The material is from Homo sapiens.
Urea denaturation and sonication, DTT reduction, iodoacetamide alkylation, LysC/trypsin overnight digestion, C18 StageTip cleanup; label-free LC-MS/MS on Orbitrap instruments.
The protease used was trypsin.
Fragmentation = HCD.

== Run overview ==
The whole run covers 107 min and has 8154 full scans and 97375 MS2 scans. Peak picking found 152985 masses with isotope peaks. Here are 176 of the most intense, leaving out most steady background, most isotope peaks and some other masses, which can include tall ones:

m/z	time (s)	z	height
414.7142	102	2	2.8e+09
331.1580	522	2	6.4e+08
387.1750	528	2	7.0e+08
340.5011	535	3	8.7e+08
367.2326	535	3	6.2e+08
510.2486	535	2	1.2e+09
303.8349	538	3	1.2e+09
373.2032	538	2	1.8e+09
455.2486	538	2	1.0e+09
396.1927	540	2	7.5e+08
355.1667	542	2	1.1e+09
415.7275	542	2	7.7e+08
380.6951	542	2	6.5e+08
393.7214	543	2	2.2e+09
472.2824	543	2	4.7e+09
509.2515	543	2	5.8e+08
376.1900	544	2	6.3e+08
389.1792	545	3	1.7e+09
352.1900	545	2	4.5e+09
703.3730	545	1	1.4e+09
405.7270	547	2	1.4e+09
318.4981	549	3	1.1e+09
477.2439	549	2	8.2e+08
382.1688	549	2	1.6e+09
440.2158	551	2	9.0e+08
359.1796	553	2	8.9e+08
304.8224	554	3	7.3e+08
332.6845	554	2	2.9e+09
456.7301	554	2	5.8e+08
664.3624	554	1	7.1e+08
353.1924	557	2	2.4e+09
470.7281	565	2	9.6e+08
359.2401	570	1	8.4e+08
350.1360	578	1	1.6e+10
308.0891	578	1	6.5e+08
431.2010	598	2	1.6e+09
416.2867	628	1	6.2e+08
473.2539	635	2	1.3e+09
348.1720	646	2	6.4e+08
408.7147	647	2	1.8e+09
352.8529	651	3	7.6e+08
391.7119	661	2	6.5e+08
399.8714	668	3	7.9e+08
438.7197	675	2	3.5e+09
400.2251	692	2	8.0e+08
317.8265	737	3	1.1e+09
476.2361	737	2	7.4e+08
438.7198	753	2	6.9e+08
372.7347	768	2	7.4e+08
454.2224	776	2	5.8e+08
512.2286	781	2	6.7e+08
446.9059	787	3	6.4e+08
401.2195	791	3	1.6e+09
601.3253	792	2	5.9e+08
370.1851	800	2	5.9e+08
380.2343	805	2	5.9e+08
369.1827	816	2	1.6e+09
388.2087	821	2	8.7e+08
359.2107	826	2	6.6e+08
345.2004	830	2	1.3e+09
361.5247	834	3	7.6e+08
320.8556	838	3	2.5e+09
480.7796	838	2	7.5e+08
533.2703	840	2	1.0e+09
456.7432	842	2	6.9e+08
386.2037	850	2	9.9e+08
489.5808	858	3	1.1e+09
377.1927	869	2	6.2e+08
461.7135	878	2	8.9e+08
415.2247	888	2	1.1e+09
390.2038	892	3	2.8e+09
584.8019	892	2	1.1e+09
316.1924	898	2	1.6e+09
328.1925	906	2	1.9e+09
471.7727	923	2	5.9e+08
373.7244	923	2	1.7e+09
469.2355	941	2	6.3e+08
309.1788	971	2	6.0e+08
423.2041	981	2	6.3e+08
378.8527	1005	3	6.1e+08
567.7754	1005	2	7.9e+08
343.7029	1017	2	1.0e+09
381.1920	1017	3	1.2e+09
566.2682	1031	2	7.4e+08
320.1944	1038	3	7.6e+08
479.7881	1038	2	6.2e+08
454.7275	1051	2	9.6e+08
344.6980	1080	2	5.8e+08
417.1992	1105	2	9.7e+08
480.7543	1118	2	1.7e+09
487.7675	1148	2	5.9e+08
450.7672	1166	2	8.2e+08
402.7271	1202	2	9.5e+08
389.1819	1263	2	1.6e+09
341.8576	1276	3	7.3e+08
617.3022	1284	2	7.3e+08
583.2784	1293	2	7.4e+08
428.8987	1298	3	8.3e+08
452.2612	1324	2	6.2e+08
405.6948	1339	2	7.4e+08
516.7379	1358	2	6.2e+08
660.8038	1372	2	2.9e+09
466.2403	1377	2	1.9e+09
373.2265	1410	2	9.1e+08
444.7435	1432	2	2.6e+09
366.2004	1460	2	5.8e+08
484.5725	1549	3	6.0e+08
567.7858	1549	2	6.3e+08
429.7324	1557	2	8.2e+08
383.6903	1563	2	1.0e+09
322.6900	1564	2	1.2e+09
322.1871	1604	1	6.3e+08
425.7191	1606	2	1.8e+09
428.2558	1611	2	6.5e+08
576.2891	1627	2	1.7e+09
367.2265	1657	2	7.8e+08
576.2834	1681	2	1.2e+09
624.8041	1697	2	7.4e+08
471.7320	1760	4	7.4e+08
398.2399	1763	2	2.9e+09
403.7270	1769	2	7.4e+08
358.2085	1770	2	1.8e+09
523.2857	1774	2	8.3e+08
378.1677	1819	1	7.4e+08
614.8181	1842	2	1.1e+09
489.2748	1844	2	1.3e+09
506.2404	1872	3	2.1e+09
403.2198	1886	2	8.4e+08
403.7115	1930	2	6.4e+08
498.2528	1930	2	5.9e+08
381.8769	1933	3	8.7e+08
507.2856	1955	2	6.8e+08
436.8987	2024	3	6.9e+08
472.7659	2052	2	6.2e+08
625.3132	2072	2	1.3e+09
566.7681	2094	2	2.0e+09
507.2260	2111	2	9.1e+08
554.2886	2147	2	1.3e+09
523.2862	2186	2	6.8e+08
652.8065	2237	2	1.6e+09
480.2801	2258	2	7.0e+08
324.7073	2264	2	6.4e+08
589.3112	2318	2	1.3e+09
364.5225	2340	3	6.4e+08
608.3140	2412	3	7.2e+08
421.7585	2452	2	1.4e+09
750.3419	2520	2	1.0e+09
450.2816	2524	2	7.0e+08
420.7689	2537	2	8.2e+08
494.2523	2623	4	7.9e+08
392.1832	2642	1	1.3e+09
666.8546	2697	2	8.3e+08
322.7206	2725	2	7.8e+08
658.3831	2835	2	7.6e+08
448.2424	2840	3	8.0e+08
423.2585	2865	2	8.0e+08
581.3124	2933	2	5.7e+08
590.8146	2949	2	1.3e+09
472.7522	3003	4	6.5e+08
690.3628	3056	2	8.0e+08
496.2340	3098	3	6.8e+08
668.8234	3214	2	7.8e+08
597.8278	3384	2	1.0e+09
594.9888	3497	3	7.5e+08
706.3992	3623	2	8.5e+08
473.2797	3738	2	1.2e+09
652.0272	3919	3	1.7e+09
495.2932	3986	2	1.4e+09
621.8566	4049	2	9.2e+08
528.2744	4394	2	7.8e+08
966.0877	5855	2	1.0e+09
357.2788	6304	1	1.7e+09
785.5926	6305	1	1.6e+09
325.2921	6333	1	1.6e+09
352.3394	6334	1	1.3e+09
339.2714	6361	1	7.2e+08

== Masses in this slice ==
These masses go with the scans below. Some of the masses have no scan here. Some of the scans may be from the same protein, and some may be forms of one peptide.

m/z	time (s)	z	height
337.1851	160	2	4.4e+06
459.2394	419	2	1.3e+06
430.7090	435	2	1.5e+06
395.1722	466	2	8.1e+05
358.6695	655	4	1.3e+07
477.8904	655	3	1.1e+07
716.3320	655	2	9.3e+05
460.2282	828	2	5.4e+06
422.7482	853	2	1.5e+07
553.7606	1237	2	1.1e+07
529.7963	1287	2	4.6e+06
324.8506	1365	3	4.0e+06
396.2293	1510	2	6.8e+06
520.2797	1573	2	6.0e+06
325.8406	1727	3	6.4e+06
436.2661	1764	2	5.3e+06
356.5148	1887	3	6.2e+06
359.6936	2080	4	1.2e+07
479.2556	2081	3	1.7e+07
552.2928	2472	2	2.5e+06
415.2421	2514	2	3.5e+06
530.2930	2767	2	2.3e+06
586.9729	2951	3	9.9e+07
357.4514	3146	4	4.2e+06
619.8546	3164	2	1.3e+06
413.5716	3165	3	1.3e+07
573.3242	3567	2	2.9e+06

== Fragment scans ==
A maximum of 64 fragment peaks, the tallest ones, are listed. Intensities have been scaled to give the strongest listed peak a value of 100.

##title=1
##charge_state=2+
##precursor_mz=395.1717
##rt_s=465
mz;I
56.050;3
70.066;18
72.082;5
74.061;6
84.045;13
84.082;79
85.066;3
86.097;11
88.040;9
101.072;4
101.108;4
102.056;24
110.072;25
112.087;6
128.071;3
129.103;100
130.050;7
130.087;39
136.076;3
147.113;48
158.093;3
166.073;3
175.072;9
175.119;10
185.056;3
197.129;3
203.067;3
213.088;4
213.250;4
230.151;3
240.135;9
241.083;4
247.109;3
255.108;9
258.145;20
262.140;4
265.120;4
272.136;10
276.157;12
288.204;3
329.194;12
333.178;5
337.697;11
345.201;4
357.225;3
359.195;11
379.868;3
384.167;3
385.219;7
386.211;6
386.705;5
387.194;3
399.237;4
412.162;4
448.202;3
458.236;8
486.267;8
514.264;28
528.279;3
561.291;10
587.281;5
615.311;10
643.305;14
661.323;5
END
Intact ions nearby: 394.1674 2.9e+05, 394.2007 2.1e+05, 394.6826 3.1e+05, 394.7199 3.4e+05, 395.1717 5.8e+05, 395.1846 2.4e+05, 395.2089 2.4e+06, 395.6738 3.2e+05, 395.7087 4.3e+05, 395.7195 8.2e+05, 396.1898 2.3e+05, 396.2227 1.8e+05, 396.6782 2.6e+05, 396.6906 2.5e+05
Peak annotations:
* 175.119 = y1
* 329.194 = y3
* 458.236 = y4
* 587.281 = y5
* 203.067 = b2
* 158.093 = y1-NH3
* 185.056 = b2-H2O
* 88.040 = a1
* 175.072 = a2
* 70.066 = imm P
* 84.045 = imm E-H2O
* 102.056 = imm E
* 112.087 = imm R-NH3
Candidate: DSEEGPR
How sure: 90%
Protein: Hepatoma-derived growth factor-related protein 2 (HDGFL2, Q7Z4V5)

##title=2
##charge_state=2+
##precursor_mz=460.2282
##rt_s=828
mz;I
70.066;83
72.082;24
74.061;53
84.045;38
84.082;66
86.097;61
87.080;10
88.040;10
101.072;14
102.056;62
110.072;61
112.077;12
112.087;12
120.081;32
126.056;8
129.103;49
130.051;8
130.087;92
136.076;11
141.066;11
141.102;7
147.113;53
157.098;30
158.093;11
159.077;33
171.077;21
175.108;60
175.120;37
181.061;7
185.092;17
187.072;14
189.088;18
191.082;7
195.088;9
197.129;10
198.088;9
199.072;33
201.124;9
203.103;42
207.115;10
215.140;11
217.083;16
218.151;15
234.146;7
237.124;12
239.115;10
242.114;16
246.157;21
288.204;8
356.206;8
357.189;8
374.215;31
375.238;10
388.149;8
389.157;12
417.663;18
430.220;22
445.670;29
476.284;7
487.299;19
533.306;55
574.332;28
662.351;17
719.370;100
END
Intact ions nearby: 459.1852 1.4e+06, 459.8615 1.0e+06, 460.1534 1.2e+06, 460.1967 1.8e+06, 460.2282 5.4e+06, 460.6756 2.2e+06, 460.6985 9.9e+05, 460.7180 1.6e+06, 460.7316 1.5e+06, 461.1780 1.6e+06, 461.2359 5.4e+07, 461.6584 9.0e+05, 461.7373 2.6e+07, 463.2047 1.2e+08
Peak annotations:
* 175.120 = y1
* 246.157 = y2
* 374.215 = y3
* 487.299 = y4
* 574.332 = y5
* 217.083 = b2
* 158.093 = y1-NH3
* 356.206 = y3-H2O
* 357.189 = y3-NH3
* 199.072 = b2-H2O
* 102.056 = a1
* 189.088 = a2
* 84.045 = imm E-H2O
* 86.097 = imm L/I
* 101.072 = imm Q
* 112.087 = imm R-NH3
Candidate: ESESLQAR
How sure: 99%
Protein: Centromere protein F (CENPF, P49454)

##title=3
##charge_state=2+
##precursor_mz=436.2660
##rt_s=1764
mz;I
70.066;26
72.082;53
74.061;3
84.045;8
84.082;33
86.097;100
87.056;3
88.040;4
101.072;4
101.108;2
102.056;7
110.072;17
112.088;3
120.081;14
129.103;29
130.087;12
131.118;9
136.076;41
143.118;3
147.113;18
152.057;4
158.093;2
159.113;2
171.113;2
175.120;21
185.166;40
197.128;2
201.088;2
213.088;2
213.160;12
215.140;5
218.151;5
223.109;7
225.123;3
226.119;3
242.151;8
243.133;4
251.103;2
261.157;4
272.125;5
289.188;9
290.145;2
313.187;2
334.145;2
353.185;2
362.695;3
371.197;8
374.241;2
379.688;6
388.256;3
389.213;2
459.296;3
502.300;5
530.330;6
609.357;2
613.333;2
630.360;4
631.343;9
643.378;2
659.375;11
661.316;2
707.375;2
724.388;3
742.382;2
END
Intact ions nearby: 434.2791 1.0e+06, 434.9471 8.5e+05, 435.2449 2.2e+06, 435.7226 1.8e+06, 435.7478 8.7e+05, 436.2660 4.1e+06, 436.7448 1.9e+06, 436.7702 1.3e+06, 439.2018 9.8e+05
Peak annotations:
* 147.113 = y1
* 218.151 = y2
* 289.188 = y3
* 388.256 = y4
* 459.296 = y5
* 530.330 = y6
* 659.375 = y7
* 213.160 = b2
* 129.103 = y1-H2O
* 130.087 = y1-NH3
* 185.166 = a2
* 143.118 = internal AV-CO
* 171.113 = internal AV
* 201.088 = internal EA
* 215.140 = internal LE-CO
* 225.123 = internal LE-H2O
* 242.151 = internal AAV
* 243.133 = internal LE
* 272.125 = internal EAA
* 313.187 = internal AAVA
* 371.197 = internal EAAV
* 72.082 = imm V
* 84.045 = imm E-H2O
* 84.082 = imm K-NH3
* 86.097 = imm L/I
* 101.108 = imm K
* 102.056 = imm E
Candidate: VLEAAVAAK
How sure: 99%
Protein: Translation initiation factor eIF2B subunit alpha (EIF2B1, Q14232)

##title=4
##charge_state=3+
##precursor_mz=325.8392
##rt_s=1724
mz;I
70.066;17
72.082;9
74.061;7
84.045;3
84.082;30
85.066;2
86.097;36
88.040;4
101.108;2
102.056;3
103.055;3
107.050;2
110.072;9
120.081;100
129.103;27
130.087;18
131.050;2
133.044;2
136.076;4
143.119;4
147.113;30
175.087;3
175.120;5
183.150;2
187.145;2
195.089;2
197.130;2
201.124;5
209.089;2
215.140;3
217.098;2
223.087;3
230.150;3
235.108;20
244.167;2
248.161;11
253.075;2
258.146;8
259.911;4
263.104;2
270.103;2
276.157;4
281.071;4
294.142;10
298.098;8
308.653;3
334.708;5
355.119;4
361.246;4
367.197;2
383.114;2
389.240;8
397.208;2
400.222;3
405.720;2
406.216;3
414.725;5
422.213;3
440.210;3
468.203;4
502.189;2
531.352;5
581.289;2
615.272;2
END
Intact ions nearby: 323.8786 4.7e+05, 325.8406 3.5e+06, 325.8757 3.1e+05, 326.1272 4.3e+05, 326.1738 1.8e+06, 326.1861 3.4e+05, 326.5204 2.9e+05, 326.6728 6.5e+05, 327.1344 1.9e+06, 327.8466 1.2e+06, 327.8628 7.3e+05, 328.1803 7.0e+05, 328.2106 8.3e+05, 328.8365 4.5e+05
Peak annotations:
* 147.113 = y1
* 74.061 = y1++
* 248.161 = y2
* 361.246 = y3
* 531.352 = y5
* 334.708 = y6++
* 414.725 = y7++
* 223.087 = b3++
* 502.189 = b4
* 615.272 = b5
* 129.103 = y1-H2O
* 130.087 = y1-NH3
* 230.150 = y2-H2O
* 405.720 = y7-H2O++
* 406.216 = y7-NH3++
* 187.145 = internal LT-CO
* 195.089 = internal HG
* 197.130 = internal LT-H2O
* 215.140 = internal LT
* 270.103 = internal C[Carbamidomethyl]H-CO
* 298.098 = internal C[Carbamidomethyl]H
* 355.119 = internal C[Carbamidomethyl]HG
* 468.203 = internal C[Carbamidomethyl]HGI
* 84.082 = imm K-NH3
* 86.097 = imm L/I
* 101.108 = imm K
* 110.072 = imm H
* 120.081 = imm F
* 133.044 = imm C(cam)
Candidate: FC[Carbamidomethyl]HGILTK
How sure: 90%
Protein: Golgi apparatus protein 1 (GLG1, Q92896)

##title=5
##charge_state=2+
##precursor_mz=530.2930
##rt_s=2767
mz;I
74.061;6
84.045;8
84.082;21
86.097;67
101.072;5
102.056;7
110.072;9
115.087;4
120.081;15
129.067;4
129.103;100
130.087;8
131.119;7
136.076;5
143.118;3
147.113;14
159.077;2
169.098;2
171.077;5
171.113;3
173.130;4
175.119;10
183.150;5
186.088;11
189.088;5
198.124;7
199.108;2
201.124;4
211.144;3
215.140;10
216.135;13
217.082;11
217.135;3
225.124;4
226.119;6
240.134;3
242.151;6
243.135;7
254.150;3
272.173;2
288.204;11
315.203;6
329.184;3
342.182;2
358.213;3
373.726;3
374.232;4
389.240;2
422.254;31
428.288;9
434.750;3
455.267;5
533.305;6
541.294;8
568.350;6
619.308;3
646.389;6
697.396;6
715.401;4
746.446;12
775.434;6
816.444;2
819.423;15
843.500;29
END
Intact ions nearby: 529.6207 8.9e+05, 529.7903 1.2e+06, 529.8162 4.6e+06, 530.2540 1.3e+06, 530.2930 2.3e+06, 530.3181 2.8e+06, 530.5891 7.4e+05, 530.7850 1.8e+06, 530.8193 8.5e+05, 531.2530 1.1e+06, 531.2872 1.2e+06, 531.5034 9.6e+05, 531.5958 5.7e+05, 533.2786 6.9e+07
Peak annotations:
* 175.119 = y1
* 533.305 = y5
* 646.389 = y6
* 775.434 = y7
* 186.088 = b2
* 84.045 = imm E-H2O
* 86.097 = imm L/I
* 102.056 = imm E
Candidate: ANVELSSLAR
How sure: 99%
Protein: Acidic leucine-rich nuclear phosphoprotein 32 family member E (ANP32E, Q9BTT0)

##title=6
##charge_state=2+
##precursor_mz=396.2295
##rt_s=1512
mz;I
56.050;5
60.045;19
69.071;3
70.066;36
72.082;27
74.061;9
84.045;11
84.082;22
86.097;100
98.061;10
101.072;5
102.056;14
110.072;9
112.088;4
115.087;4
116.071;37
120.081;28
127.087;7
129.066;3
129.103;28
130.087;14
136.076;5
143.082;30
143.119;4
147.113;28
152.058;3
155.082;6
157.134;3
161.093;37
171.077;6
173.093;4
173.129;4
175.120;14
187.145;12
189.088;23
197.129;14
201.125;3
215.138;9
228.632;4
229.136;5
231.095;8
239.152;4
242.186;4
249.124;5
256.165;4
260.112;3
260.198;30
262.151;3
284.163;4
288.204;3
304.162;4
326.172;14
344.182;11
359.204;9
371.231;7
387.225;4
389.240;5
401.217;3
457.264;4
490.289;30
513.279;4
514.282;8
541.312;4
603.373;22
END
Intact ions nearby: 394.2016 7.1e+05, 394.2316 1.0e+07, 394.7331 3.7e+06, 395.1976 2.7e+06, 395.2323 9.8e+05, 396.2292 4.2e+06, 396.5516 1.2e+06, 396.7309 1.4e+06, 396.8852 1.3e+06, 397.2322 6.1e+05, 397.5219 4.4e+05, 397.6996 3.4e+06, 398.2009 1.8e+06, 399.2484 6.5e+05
Peak annotations:
* 147.113 = y1
* 260.198 = y2
* 389.240 = y3
* 490.289 = y4
* 603.373 = y5
* 189.088 = b2
* 129.103 = y1-H2O
* 130.087 = y1-NH3
* 242.186 = y2-H2O
* 371.231 = y3-H2O
* 171.077 = b2-H2O
* 284.163 = b3-H2O
* 60.045 = a1
* 161.093 = a2
* 387.225 = p-H2O++
* 187.145 = internal TI-CO
* 197.129 = internal TI-H2O
* 215.138 = internal TI
* 326.172 = internal ITE-H2O
* 344.182 = internal ITE
* 457.264 = internal ITEI
* 74.061 = imm T
* 84.045 = imm E-H2O
* 84.082 = imm K-NH3
* 86.097 = imm L/I
* 102.056 = imm E
Candidate: STITEIK
How sure: 98%
Protein: Golgi apparatus protein 1 (GLG1, Q92896) (or a close relative)

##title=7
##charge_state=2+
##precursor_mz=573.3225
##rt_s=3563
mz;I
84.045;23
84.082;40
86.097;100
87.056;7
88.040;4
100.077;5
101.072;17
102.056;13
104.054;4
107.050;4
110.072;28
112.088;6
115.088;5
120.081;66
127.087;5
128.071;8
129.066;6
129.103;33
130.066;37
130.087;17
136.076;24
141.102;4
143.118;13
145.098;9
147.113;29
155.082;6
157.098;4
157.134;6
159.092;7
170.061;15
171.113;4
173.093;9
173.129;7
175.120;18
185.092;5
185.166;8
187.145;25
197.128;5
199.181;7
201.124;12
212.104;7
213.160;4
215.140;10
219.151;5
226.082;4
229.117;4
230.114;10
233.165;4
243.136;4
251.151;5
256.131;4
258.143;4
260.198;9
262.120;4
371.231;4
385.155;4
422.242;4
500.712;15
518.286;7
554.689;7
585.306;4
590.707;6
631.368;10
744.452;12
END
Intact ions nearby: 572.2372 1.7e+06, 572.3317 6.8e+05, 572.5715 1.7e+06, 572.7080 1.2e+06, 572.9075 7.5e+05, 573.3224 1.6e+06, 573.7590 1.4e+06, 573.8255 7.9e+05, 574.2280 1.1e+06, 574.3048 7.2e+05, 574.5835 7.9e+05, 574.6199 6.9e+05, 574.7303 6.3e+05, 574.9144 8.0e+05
Peak annotations:
* 147.113 = y1
* 260.198 = y2
* 518.286 = y4
* 631.368 = y5
* 744.452 = y6
* 173.093 = b2
* 129.103 = y1-H2O
* 130.087 = y1-NH3
* 371.231 = y3-H2O
* 155.082 = b2-H2O
* 256.131 = b3-H2O
* 145.098 = a2
* 84.045 = imm E-H2O
* 84.082 = imm K-NH3
* 86.097 = imm L/I
* 101.072 = imm Q
* 102.056 = imm E
Candidate: ATTQILEELK
How sure: 99%
Protein: Centromere protein F (CENPF, P49454)

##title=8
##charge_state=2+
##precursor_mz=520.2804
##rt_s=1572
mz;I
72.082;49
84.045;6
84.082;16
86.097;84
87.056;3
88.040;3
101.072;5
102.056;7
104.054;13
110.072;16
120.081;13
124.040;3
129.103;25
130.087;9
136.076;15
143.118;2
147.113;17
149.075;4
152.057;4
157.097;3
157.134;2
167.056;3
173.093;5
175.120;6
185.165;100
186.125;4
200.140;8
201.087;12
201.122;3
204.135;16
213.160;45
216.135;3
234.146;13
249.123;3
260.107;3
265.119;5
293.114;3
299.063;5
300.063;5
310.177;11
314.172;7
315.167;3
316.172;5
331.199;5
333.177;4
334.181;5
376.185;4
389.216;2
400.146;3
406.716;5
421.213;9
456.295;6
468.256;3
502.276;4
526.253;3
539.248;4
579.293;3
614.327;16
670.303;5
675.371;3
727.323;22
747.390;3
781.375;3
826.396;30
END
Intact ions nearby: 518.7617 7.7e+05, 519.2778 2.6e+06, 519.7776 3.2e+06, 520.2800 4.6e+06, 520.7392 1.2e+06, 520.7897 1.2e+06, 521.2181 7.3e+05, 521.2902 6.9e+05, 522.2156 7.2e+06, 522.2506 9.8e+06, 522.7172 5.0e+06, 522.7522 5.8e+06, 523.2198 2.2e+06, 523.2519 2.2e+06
Peak annotations:
* 147.113 = y1
* 234.146 = y2
* 675.371 = y6
* 406.716 = y7++
* 129.103 = y1-H2O
* 130.087 = y1-NH3
* 216.135 = y2-H2O
* 87.056 = a1
* 200.140 = a2
* 72.082 = imm V
* 84.082 = imm K-NH3
* 86.097 = imm L/I
* 88.040 = imm D
* 110.072 = imm H
Candidate: NLHNVLDSK
How sure: 70%
Close rivals: none of these [30%]
Protein: Centromere protein F (CENPF, P49454), if the peptide is right

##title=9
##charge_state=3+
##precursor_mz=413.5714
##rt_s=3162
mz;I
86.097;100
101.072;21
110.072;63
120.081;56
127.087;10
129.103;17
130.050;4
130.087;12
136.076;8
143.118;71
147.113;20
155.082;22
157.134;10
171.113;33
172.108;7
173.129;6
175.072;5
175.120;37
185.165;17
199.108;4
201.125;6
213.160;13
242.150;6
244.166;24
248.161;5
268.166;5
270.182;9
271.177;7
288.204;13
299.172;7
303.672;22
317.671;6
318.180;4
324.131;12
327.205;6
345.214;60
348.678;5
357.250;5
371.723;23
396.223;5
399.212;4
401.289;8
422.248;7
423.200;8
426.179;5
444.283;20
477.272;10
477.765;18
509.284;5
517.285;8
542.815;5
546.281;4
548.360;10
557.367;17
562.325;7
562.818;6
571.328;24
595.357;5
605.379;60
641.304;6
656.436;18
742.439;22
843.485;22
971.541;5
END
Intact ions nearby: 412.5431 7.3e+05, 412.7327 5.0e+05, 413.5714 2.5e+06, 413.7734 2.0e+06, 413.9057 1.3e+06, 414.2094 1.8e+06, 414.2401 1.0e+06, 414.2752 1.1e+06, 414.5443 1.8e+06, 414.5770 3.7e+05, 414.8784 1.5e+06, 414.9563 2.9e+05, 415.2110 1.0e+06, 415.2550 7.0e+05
Peak annotations:
* 175.120 = y1
* 288.204 = y2
* 401.289 = y3
* 548.360 = y4
* 605.379 = y5
* 742.439 = y6
* 371.723 = y6++
* 843.485 = y7
* 422.248 = y7++
* 971.541 = y8
* 542.815 = y9++
* 571.328 = y10++
* 155.082 = b2
* 268.166 = b3
* 396.223 = b4
* 317.671 = b6++
* 271.177 = y2-NH3
* 477.272 = y8-H2O++
* 477.765 = y8-NH3++
* 562.325 = y10-H2O++
* 562.818 = y10-NH3++
* 127.087 = a2
* 143.118 = internal GL-CO
* 171.113 = internal GL
* 242.150 = internal LQ
* 299.172 = internal GLQ
* 318.180 = internal GFI
* 86.097 = imm L/I
* 101.072 = imm Q
* 110.072 = imm H
* 120.081 = imm F
Candidate: PGLQTHGFIIR
How sure: 99%
Protein: Protein RRP5 homolog (PDCD11, Q14690)

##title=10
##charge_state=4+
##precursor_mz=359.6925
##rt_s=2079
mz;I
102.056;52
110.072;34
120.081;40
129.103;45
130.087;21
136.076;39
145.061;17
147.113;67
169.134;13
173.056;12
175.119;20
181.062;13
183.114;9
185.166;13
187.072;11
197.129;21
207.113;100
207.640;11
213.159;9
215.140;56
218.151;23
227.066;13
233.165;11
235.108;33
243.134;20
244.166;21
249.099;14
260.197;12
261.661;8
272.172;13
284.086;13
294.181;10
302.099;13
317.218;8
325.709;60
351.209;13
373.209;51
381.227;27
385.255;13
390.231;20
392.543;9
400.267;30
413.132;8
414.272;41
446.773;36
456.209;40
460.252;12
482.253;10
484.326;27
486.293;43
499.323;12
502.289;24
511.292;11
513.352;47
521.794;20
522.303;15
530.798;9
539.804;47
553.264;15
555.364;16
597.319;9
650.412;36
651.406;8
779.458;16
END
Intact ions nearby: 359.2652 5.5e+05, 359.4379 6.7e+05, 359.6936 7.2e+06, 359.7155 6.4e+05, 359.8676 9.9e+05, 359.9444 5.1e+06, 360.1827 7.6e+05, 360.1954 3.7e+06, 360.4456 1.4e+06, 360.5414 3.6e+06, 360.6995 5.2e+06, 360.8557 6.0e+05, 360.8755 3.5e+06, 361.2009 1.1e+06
Peak annotations:
* 147.113 = y1
* 244.166 = y2
* 400.267 = y3
* 513.352 = y4
* 650.412 = y5
* 325.709 = y5++
* 779.458 = y6
* 390.231 = y6++
* 446.773 = y7++
* 511.292 = y8++
* 539.804 = y9++
* 597.319 = y10++
* 243.134 = b2
* 129.103 = y1-H2O
* 130.087 = y1-NH3
* 381.227 = y6-H2O++
* 502.289 = y8-H2O++
* 530.798 = y9-H2O++
* 215.140 = a2
* 284.086 = internal EN[Deamidated]G-H2O
* 302.099 = internal EN[Deamidated]G
* 102.056 = imm E
* 110.072 = imm H
Candidate: LEN[Deamidated]GELEHIRPK
How sure: 99%
Protein: Platelet-activating factor acetylhydrolase IB subunit alpha1 (PAFAH1B3, Q15102)

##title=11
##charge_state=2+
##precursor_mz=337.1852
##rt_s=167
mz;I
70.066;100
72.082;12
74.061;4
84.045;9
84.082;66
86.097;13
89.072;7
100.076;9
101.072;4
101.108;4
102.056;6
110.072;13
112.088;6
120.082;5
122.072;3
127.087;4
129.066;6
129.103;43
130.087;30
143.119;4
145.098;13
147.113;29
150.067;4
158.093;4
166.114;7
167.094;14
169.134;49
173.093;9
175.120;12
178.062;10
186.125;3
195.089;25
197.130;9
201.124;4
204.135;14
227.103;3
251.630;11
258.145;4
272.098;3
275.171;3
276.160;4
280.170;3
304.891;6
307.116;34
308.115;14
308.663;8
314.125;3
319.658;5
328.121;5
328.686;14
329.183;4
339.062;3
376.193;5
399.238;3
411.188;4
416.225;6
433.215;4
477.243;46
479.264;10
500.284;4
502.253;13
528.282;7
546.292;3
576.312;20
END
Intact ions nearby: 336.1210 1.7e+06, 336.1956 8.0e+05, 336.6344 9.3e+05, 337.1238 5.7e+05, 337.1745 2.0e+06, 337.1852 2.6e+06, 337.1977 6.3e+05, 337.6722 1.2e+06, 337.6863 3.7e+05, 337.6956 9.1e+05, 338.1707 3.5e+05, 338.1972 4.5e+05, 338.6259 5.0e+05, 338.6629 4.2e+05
Peak annotations:
* 175.120 = y1
* 416.225 = y4
* 201.124 = b2
* 258.145 = b3
* 158.093 = y1-NH3
* 74.061 = a1
* 70.066 = imm P
* 72.082 = imm V
* 112.088 = imm R-NH3
Candidate: TVGGPSR
How sure: 50%
Close rivals: none of these [50%]
Protein: Testis-specific H1 histone (H1-7, Q75WM6), if the peptide is right

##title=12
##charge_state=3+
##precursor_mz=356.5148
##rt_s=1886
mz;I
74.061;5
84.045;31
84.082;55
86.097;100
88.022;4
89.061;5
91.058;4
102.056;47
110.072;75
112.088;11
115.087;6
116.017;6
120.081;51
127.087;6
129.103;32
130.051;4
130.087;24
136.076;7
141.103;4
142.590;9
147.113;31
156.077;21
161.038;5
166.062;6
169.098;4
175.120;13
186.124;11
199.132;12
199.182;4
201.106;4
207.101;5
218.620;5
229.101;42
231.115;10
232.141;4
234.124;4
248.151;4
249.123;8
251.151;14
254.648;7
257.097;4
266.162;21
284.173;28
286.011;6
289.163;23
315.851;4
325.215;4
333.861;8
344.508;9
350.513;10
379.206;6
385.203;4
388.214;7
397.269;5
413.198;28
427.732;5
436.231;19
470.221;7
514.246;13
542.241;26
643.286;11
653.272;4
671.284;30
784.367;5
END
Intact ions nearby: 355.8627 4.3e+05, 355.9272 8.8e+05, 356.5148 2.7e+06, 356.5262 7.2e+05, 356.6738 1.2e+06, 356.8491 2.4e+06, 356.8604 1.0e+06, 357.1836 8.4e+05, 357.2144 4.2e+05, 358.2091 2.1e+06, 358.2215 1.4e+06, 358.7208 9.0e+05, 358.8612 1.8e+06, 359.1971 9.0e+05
Peak annotations:
* 147.113 = y1
* 74.061 = y1++
* 284.173 = y2
* 142.590 = y2++
* 199.132 = y3++
* 257.097 = b2
* 413.198 = b3
* 207.101 = b3++
* 542.241 = b4
* 671.284 = b5
* 784.367 = b6
* 129.103 = y1-H2O
* 130.087 = y1-NH3
* 266.162 = y2-H2O
* 254.648 = y4-H2O++
* 653.272 = b5-H2O
* 116.017 = a1
* 229.101 = a2
* 385.203 = a3
* 514.246 = a4
* 643.286 = a5
* 350.513 = p-H2O+++
* 251.151 = internal IH
* 84.045 = imm E-H2O
* 84.082 = imm K-NH3
* 86.097 = imm L/I
* 102.056 = imm E
* 110.072 = imm H
* 112.088 = imm R-NH3
Candidate: C[Pyro-carbamidomethyl]LREEIHK
How sure: 75%
Close rivals: none of these [25%]
Protein: Transmembrane emp24 domain-containing protein 10 (TMED10, P49755), if the peptide is right

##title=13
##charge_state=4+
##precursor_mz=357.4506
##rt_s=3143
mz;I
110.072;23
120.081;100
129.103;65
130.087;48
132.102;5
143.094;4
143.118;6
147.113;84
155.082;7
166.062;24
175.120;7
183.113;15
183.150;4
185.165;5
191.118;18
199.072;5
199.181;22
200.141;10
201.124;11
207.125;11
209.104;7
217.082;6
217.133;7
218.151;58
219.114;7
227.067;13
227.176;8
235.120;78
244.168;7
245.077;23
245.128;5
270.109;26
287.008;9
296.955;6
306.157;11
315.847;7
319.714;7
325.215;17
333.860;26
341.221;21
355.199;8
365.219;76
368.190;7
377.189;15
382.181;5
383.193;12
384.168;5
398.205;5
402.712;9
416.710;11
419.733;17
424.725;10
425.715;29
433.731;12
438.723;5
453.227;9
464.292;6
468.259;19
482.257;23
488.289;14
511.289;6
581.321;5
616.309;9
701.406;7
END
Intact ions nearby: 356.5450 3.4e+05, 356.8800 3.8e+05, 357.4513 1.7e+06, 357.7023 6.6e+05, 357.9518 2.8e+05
Peak annotations:
* 147.113 = y1
* 218.151 = y2
* 365.219 = y3
* 183.113 = y3++
* 464.292 = y4
* 235.120 = b2
* 306.157 = b3
* 453.227 = b4
* 581.321 = b5
* 425.715 = b8++
* 482.257 = b9++
* 129.103 = y1-H2O
* 130.087 = y1-NH3
* 200.141 = y2-H2O
* 201.124 = y2-NH3
* 416.710 = b8-H2O++
* 207.125 = a2
* 155.082 = internal PG
* 191.118 = internal AF-CO
* 209.104 = internal HA
* 219.114 = internal AF
* 270.109 = internal PGD
* 383.193 = internal PGDL
* 398.205 = internal KPGD
* 110.072 = imm H
* 120.081 = imm F
Candidate: PHAFKPGDLVFAK
How sure: 99%
Protein: Hepatoma-derived growth factor-related protein 2 (HDGFL2, Q7Z4V5)

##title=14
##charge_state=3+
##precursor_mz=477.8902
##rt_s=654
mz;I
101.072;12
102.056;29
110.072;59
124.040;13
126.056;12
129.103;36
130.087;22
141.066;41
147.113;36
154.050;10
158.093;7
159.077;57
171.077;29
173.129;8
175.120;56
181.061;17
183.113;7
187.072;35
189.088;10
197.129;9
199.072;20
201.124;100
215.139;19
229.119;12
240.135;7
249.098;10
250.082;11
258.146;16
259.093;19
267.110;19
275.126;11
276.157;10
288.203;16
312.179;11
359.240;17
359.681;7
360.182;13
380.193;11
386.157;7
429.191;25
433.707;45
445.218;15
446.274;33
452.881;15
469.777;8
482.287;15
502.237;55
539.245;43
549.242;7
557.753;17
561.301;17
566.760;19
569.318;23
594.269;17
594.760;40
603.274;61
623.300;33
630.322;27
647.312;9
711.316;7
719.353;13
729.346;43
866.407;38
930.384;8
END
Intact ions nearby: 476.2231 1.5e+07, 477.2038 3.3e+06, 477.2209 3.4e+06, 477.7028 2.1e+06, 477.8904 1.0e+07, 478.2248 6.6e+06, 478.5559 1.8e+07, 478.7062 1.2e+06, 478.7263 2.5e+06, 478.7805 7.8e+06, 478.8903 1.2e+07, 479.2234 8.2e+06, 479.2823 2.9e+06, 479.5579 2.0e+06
Peak annotations:
* 175.120 = y1
* 312.179 = y2
* 482.287 = y4
* 569.318 = y5
* 729.346 = y6
* 866.407 = y7
* 433.707 = y7++
* 502.237 = y8++
* 566.760 = y9++
* 623.300 = y10++
* 187.072 = b2
* 158.093 = y1-NH3
* 276.157 = y5-H2O++
* 557.753 = y9-H2O++
* 159.077 = a2
* 240.135 = internal SGL-H2O
* 258.146 = internal SGL
* 380.193 = internal IEH
* 102.056 = imm E
* 110.072 = imm H
Candidate: GEIEHHC[Carbamidomethyl]SGLHR
How sure: 99%
Protein: Golgi apparatus protein 1 (GLG1, Q92896)

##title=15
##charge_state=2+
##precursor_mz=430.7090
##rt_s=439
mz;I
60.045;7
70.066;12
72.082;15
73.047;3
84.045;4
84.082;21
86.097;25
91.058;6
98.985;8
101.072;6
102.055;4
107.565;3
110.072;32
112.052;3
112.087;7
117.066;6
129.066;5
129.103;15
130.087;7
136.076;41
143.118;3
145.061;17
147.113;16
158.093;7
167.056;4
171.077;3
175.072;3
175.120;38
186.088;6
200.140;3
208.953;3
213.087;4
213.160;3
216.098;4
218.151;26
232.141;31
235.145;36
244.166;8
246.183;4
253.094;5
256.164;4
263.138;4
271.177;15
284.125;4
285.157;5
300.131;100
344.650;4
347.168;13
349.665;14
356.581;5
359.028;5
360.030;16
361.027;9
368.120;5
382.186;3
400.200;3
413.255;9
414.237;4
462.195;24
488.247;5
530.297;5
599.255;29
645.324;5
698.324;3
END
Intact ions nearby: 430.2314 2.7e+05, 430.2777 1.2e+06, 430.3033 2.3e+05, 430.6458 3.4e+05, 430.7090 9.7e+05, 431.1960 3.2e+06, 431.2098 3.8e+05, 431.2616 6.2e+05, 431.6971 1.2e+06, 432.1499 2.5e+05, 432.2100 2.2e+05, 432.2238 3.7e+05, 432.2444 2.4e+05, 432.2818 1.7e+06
Peak annotations:
* 147.113 = y1
* 244.166 = y2
* 530.297 = y5
* 645.324 = y6
* 145.061 = b2
* 216.098 = b3
* 129.103 = y1-H2O
* 130.087 = y1-NH3
* 60.045 = a1
* 117.066 = a2
* 70.066 = imm P
* 84.045 = imm Q-NH3
* 84.082 = imm K-NH3
* 101.072 = imm Q
Candidate: SGADGQTPK
How sure: 90%
Protein: Trans-Golgi network integral membrane protein 2 (TGOLN2, O43493)

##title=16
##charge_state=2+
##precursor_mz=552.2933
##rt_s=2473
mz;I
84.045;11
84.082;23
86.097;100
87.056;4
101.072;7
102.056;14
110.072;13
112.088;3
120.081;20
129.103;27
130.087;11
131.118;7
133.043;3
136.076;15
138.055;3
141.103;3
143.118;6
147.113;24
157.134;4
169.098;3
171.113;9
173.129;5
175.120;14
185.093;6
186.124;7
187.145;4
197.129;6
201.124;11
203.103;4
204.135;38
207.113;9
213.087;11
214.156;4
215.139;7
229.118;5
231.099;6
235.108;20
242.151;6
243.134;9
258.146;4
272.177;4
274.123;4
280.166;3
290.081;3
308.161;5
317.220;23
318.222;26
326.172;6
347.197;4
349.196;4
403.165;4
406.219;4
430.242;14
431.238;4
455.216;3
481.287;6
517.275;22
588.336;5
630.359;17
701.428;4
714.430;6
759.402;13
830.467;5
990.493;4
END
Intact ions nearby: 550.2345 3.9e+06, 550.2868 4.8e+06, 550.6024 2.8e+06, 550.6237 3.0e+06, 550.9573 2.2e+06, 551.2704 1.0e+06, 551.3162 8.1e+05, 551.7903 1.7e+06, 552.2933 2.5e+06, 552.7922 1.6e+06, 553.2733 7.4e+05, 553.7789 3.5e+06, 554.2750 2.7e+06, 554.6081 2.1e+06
Peak annotations:
* 147.113 = y1
* 347.197 = y3
* 588.336 = y5
* 701.428 = y6
* 830.467 = y7
* 990.493 = y8
* 274.123 = b2
* 403.165 = b3
* 129.103 = y1-H2O
* 130.087 = y1-NH3
* 258.146 = y2-H2O
* 84.045 = imm E-H2O
* 84.082 = imm K-NH3
* 86.097 = imm L/I
* 101.072 = imm Q
* 102.056 = imm E
* 133.043 = imm C(cam)
Candidate: IC[Carbamidomethyl]EILQAEK
How sure: 99%
Protein: Centromere protein F (CENPF, P49454)

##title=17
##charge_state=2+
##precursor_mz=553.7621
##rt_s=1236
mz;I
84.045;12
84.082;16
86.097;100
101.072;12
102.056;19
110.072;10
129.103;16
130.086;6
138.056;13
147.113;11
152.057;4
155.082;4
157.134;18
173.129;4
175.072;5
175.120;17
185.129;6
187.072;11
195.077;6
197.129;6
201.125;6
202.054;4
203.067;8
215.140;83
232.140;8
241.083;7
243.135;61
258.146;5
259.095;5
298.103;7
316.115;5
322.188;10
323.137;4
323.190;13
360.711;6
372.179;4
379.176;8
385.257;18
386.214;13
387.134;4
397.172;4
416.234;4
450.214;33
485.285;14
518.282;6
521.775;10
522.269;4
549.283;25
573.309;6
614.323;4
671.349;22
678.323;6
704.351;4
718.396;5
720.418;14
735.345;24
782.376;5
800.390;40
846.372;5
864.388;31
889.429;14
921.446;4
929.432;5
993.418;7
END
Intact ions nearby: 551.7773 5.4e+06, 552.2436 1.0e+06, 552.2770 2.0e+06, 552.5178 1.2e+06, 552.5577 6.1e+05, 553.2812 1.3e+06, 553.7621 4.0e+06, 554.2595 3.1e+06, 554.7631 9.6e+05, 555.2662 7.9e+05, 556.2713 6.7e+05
Peak annotations:
* 175.120 = y1
* 232.140 = y2
* 379.176 = y3
* 450.214 = y4
* 549.283 = y5
* 678.323 = y6
* 735.345 = y7
* 864.388 = y8
* 243.135 = b2
* 372.179 = b3
* 386.214 = y4-CH4SO
* 485.285 = y5-CH4SO
* 614.323 = y6-CH4SO
* 671.349 = y7-CH4SO
* 800.390 = y8-CH4SO
* 846.372 = y8-H2O
* 929.432 = y9-CH4SO
* 215.140 = a2
* 187.072 = internal EG
* 298.103 = internal EEG-H2O
* 316.115 = internal EEG
* 84.045 = imm E-H2O
* 86.097 = imm L/I
* 102.056 = imm E
Candidate: LEEGEVAM[Oxidation]GR
How sure: 99%
Protein: Protein RRP5 homolog (PDCD11, Q14690)

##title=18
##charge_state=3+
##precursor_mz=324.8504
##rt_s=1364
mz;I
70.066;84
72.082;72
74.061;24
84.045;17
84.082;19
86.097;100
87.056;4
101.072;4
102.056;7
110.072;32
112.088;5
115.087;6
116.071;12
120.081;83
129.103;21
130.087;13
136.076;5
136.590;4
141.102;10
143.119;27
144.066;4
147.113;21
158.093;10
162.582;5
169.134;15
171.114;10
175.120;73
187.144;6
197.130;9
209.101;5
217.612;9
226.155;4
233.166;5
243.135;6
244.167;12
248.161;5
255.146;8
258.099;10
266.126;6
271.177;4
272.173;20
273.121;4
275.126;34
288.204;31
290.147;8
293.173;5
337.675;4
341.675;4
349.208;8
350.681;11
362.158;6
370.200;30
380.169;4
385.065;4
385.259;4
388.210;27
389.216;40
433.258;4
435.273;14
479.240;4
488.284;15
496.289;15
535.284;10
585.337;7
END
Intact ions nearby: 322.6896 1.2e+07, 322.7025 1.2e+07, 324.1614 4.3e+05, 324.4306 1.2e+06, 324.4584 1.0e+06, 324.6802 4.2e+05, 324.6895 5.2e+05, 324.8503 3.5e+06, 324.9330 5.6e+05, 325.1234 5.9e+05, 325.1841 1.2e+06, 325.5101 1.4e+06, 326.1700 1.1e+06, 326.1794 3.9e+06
Peak annotations:
* 175.120 = y1
* 290.147 = y2
* 389.216 = y3
* 488.284 = y4
* 585.337 = y5
* 293.173 = y5++
* 275.126 = b2
* 388.210 = b3
* 243.135 = b4++
* 158.093 = y1-NH3
* 273.121 = y2-NH3
* 370.200 = b3-H2O
* 169.134 = internal PV-CO
* 197.130 = internal PV
* 70.066 = imm P
* 72.082 = imm V
* 86.097 = imm L/I
* 110.072 = imm H
* 112.088 = imm R-NH3
Candidate: HHIPVVDR
How sure: 99%
Protein: Ribosome biogenesis protein BMS1 homolog (BMS1, Q14692)

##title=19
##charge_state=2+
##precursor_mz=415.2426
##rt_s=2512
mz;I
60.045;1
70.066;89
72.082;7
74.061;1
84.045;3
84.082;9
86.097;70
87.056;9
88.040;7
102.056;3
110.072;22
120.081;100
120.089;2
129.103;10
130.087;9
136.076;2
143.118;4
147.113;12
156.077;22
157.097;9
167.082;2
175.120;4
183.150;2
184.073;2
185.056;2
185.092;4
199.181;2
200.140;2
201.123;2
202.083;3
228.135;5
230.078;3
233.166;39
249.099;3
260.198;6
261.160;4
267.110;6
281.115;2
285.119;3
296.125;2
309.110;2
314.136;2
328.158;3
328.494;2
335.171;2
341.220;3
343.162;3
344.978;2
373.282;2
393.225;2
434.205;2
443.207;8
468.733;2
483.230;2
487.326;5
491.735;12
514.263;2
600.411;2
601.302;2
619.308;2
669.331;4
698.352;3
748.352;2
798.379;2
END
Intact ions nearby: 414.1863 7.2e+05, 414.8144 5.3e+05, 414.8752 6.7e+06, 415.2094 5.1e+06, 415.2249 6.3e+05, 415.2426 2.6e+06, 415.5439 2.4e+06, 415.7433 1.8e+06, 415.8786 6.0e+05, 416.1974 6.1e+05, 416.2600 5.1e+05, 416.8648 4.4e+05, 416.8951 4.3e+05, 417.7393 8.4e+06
Peak annotations:
* 147.113 = y1
* 260.198 = y2
* 373.282 = y3
* 487.326 = y4
* 600.411 = y5
* 230.078 = b2
* 343.162 = b3
* 129.103 = y1-H2O
* 130.087 = y1-NH3
* 87.056 = a1
* 202.083 = a2
* 341.220 = internal INI
* 84.082 = imm K-NH3
* 86.097 = imm L/I
* 88.040 = imm D
Candidate: NDINILK
How sure: 99%
Protein: Golgi apparatus protein 1 (GLG1, Q92896)

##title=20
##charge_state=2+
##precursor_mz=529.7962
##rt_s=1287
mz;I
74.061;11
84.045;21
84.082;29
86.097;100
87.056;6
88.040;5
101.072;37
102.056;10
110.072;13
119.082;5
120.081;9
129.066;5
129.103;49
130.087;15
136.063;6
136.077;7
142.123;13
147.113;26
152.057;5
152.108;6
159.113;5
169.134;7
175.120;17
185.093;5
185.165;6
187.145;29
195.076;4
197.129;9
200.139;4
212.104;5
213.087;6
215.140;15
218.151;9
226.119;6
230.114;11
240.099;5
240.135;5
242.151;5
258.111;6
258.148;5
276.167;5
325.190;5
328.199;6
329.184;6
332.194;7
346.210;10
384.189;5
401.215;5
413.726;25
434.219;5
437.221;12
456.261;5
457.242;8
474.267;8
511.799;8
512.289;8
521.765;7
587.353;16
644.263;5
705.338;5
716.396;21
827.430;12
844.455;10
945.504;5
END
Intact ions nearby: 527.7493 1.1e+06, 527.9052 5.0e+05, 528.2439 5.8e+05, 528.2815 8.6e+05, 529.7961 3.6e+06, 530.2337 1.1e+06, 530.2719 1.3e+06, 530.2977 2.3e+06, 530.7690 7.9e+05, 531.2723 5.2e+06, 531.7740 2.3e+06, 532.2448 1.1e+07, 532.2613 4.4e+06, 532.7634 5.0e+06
Peak annotations:
* 147.113 = y1
* 218.151 = y2
* 346.210 = y3
* 474.267 = y4
* 587.353 = y5
* 716.396 = y6
* 844.455 = y7
* 945.504 = y8
* 215.140 = b2
* 129.103 = y1-H2O
* 130.087 = y1-NH3
* 200.139 = y2-H2O
* 328.199 = y3-H2O
* 329.184 = y3-NH3
* 456.261 = y4-H2O
* 457.242 = y4-NH3
* 827.430 = y7-NH3
* 413.726 = y7-H2O++
* 197.129 = b2-H2O
* 325.190 = b3-H2O
* 187.145 = a2
* 212.104 = internal TQ-H2O
* 230.114 = internal TQ
* 240.099 = internal QE-H2O
* 242.151 = internal LQ
* 258.111 = internal QE
* 74.061 = imm T
* 84.045 = imm E-H2O
* 84.082 = imm K-NH3
* 86.097 = imm L/I
* 101.072 = imm Q
* 102.056 = imm E
Candidate: LTQELQQAK
How sure: 99%
Protein: Centromere protein F (CENPF, P49454)

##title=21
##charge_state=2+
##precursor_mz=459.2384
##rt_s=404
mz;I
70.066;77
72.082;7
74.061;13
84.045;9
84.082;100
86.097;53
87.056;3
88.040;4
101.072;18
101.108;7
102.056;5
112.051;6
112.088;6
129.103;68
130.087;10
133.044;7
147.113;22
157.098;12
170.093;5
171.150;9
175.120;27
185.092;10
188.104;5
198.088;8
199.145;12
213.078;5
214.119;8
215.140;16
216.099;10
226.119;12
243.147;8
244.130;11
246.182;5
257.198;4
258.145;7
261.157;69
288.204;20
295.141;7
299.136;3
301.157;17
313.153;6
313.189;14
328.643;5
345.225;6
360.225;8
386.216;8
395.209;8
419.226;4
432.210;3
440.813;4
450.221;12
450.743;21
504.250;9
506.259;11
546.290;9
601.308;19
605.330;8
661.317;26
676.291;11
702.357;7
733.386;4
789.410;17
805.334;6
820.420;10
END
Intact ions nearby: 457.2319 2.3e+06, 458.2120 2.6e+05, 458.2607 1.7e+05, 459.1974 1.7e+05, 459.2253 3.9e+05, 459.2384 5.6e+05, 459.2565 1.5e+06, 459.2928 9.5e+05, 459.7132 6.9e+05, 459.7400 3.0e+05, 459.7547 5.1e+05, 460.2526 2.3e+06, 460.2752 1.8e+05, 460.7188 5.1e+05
Peak annotations:
* 147.113 = y1
* 419.226 = y4
* 506.259 = y5
* 605.330 = y6
* 733.386 = y7
* 820.420 = y8
* 185.092 = b2
* 313.153 = b3
* 129.103 = y1-H2O
* 130.087 = y1-NH3
* 258.145 = y2-NH3
* 295.141 = b3-H2O
* 157.098 = a2
* 70.066 = imm P
* 72.082 = imm V
* 84.045 = imm Q-NH3
* 84.082 = imm K-NH3
* 101.072 = imm Q
* 101.108 = imm K
Candidate: PSQVSSGQK
How sure: 95%
Protein: Ribosome biogenesis protein BMS1 homolog (BMS1, Q14692)

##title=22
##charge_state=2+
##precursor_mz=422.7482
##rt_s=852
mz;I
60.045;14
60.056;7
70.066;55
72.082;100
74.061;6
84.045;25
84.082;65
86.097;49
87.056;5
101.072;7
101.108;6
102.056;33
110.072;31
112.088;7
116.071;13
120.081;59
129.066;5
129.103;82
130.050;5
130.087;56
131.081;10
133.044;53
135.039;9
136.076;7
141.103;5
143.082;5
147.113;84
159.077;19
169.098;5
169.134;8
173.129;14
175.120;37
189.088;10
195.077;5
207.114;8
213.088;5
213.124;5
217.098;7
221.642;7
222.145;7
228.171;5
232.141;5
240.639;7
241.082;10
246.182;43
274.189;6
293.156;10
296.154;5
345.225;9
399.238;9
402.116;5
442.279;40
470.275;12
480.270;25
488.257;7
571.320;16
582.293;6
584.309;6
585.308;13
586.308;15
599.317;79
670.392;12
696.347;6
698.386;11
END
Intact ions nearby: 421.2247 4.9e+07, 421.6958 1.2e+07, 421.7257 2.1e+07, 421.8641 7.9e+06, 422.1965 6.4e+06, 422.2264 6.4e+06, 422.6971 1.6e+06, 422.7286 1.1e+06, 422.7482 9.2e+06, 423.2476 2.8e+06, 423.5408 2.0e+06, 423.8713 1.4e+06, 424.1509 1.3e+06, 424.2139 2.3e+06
Peak annotations:
* 147.113 = y1
* 246.182 = y2
* 399.238 = b3
* 470.275 = b4
* 599.317 = b5
* 698.386 = b6
* 129.103 = y1-H2O
* 130.087 = y1-NH3
* 228.171 = y2-H2O
* 582.293 = b5-NH3
* 442.279 = a4
* 571.320 = a5
* 670.392 = a6
* 72.082 = imm V
* 84.045 = imm E-H2O
* 84.082 = imm K-NH3
* 86.097 = imm L/I
* 101.108 = imm K
* 102.056 = imm E
* 112.088 = imm R-NH3
Candidate: RLEAEVK
How sure: 80%
Close rivals: none of these [20%]
Protein: Centromere protein F (CENPF, P49454), if the peptide is right

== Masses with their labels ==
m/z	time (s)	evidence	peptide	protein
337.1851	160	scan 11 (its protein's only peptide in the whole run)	TVGGPSR (uncertain)	H1-7, if the peptide is right (rests on one peptide)
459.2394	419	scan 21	PSQVSSGQK	BMS1
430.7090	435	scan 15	SGADGQTPK	TGOLN2
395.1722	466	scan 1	DSEEGPR	HDGFL2
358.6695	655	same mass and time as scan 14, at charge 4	GEIEHHC[Carbamidomethyl]SGLHR	GLG1
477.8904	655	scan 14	GEIEHHC[Carbamidomethyl]SGLHR	GLG1
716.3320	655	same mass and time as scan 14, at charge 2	GEIEHHC[Carbamidomethyl]SGLHR	GLG1
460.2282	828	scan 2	ESESLQAR	CENPF
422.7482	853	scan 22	RLEAEVK (uncertain)	CENPF, if the peptide is right
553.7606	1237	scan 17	LEEGEVAM[Oxidation]GR	PDCD11
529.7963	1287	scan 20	LTQELQQAK	CENPF
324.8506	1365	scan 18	HHIPVVDR	BMS1
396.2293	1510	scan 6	STITEIK	GLG1 (or a close relative)
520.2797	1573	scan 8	NLHNVLDSK (uncertain)	CENPF, if the peptide is right
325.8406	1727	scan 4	FC[Carbamidomethyl]HGILTK	GLG1
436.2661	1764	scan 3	VLEAAVAAK	EIF2B1
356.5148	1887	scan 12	C[Pyro-carbamidomethyl]LREEIHK (uncertain)	TMED10, if the peptide is right
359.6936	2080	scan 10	LEN[Deamidated]GELEHIRPK	PAFAH1B3
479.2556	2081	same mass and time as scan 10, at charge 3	LEN[Deamidated]GELEHIRPK	PAFAH1B3
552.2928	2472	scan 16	IC[Carbamidomethyl]EILQAEK	CENPF
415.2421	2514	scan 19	NDINILK	GLG1
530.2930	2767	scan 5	ANVELSSLAR	ANP32E
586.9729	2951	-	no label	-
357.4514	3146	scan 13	PHAFKPGDLVFAK	HDGFL2
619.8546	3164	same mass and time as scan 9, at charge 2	PGLQTHGFIIR	PDCD11
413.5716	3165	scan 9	PGLQTHGFIIR	PDCD11
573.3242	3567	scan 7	ATTQILEELK	CENPF

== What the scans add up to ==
- Scans 1 and 13: 2 peptides of Hepatoma-derived growth factor-related protein 2 (HDGFL2, Q7Z4V5). These scans cover residues 2-14 and 624-630 of its 671 residues.
- Scans 2, 7, 16 and 20: 4 peptides of Centromere protein F (CENPF, P49454). These scans cover residues 421-429, 1306-1314, 2071-2078 and 2762-2771 of its 3114 residues. Scans 8 and 22 may belong here too.
- Scans 4, 6, 14 and 19: 4 peptides of Golgi apparatus protein 1 (GLG1, Q92896). These scans cover residues 182-188, 243-249, 446-457 and 949-956 of its 1179 residues. 1 of the peptides could also come from a close relative.
- Scans 9 and 17: 2 peptides of Protein RRP5 homolog (PDCD11, Q14690). These scans cover residues 541-551 and 1227-1236 of its 1871 residues.
- Scans 18 and 21: 2 peptides of Ribosome biogenesis protein BMS1 homolog (BMS1, Q14692). These scans cover residues 68-75 and 620-628 of its 1282 residues.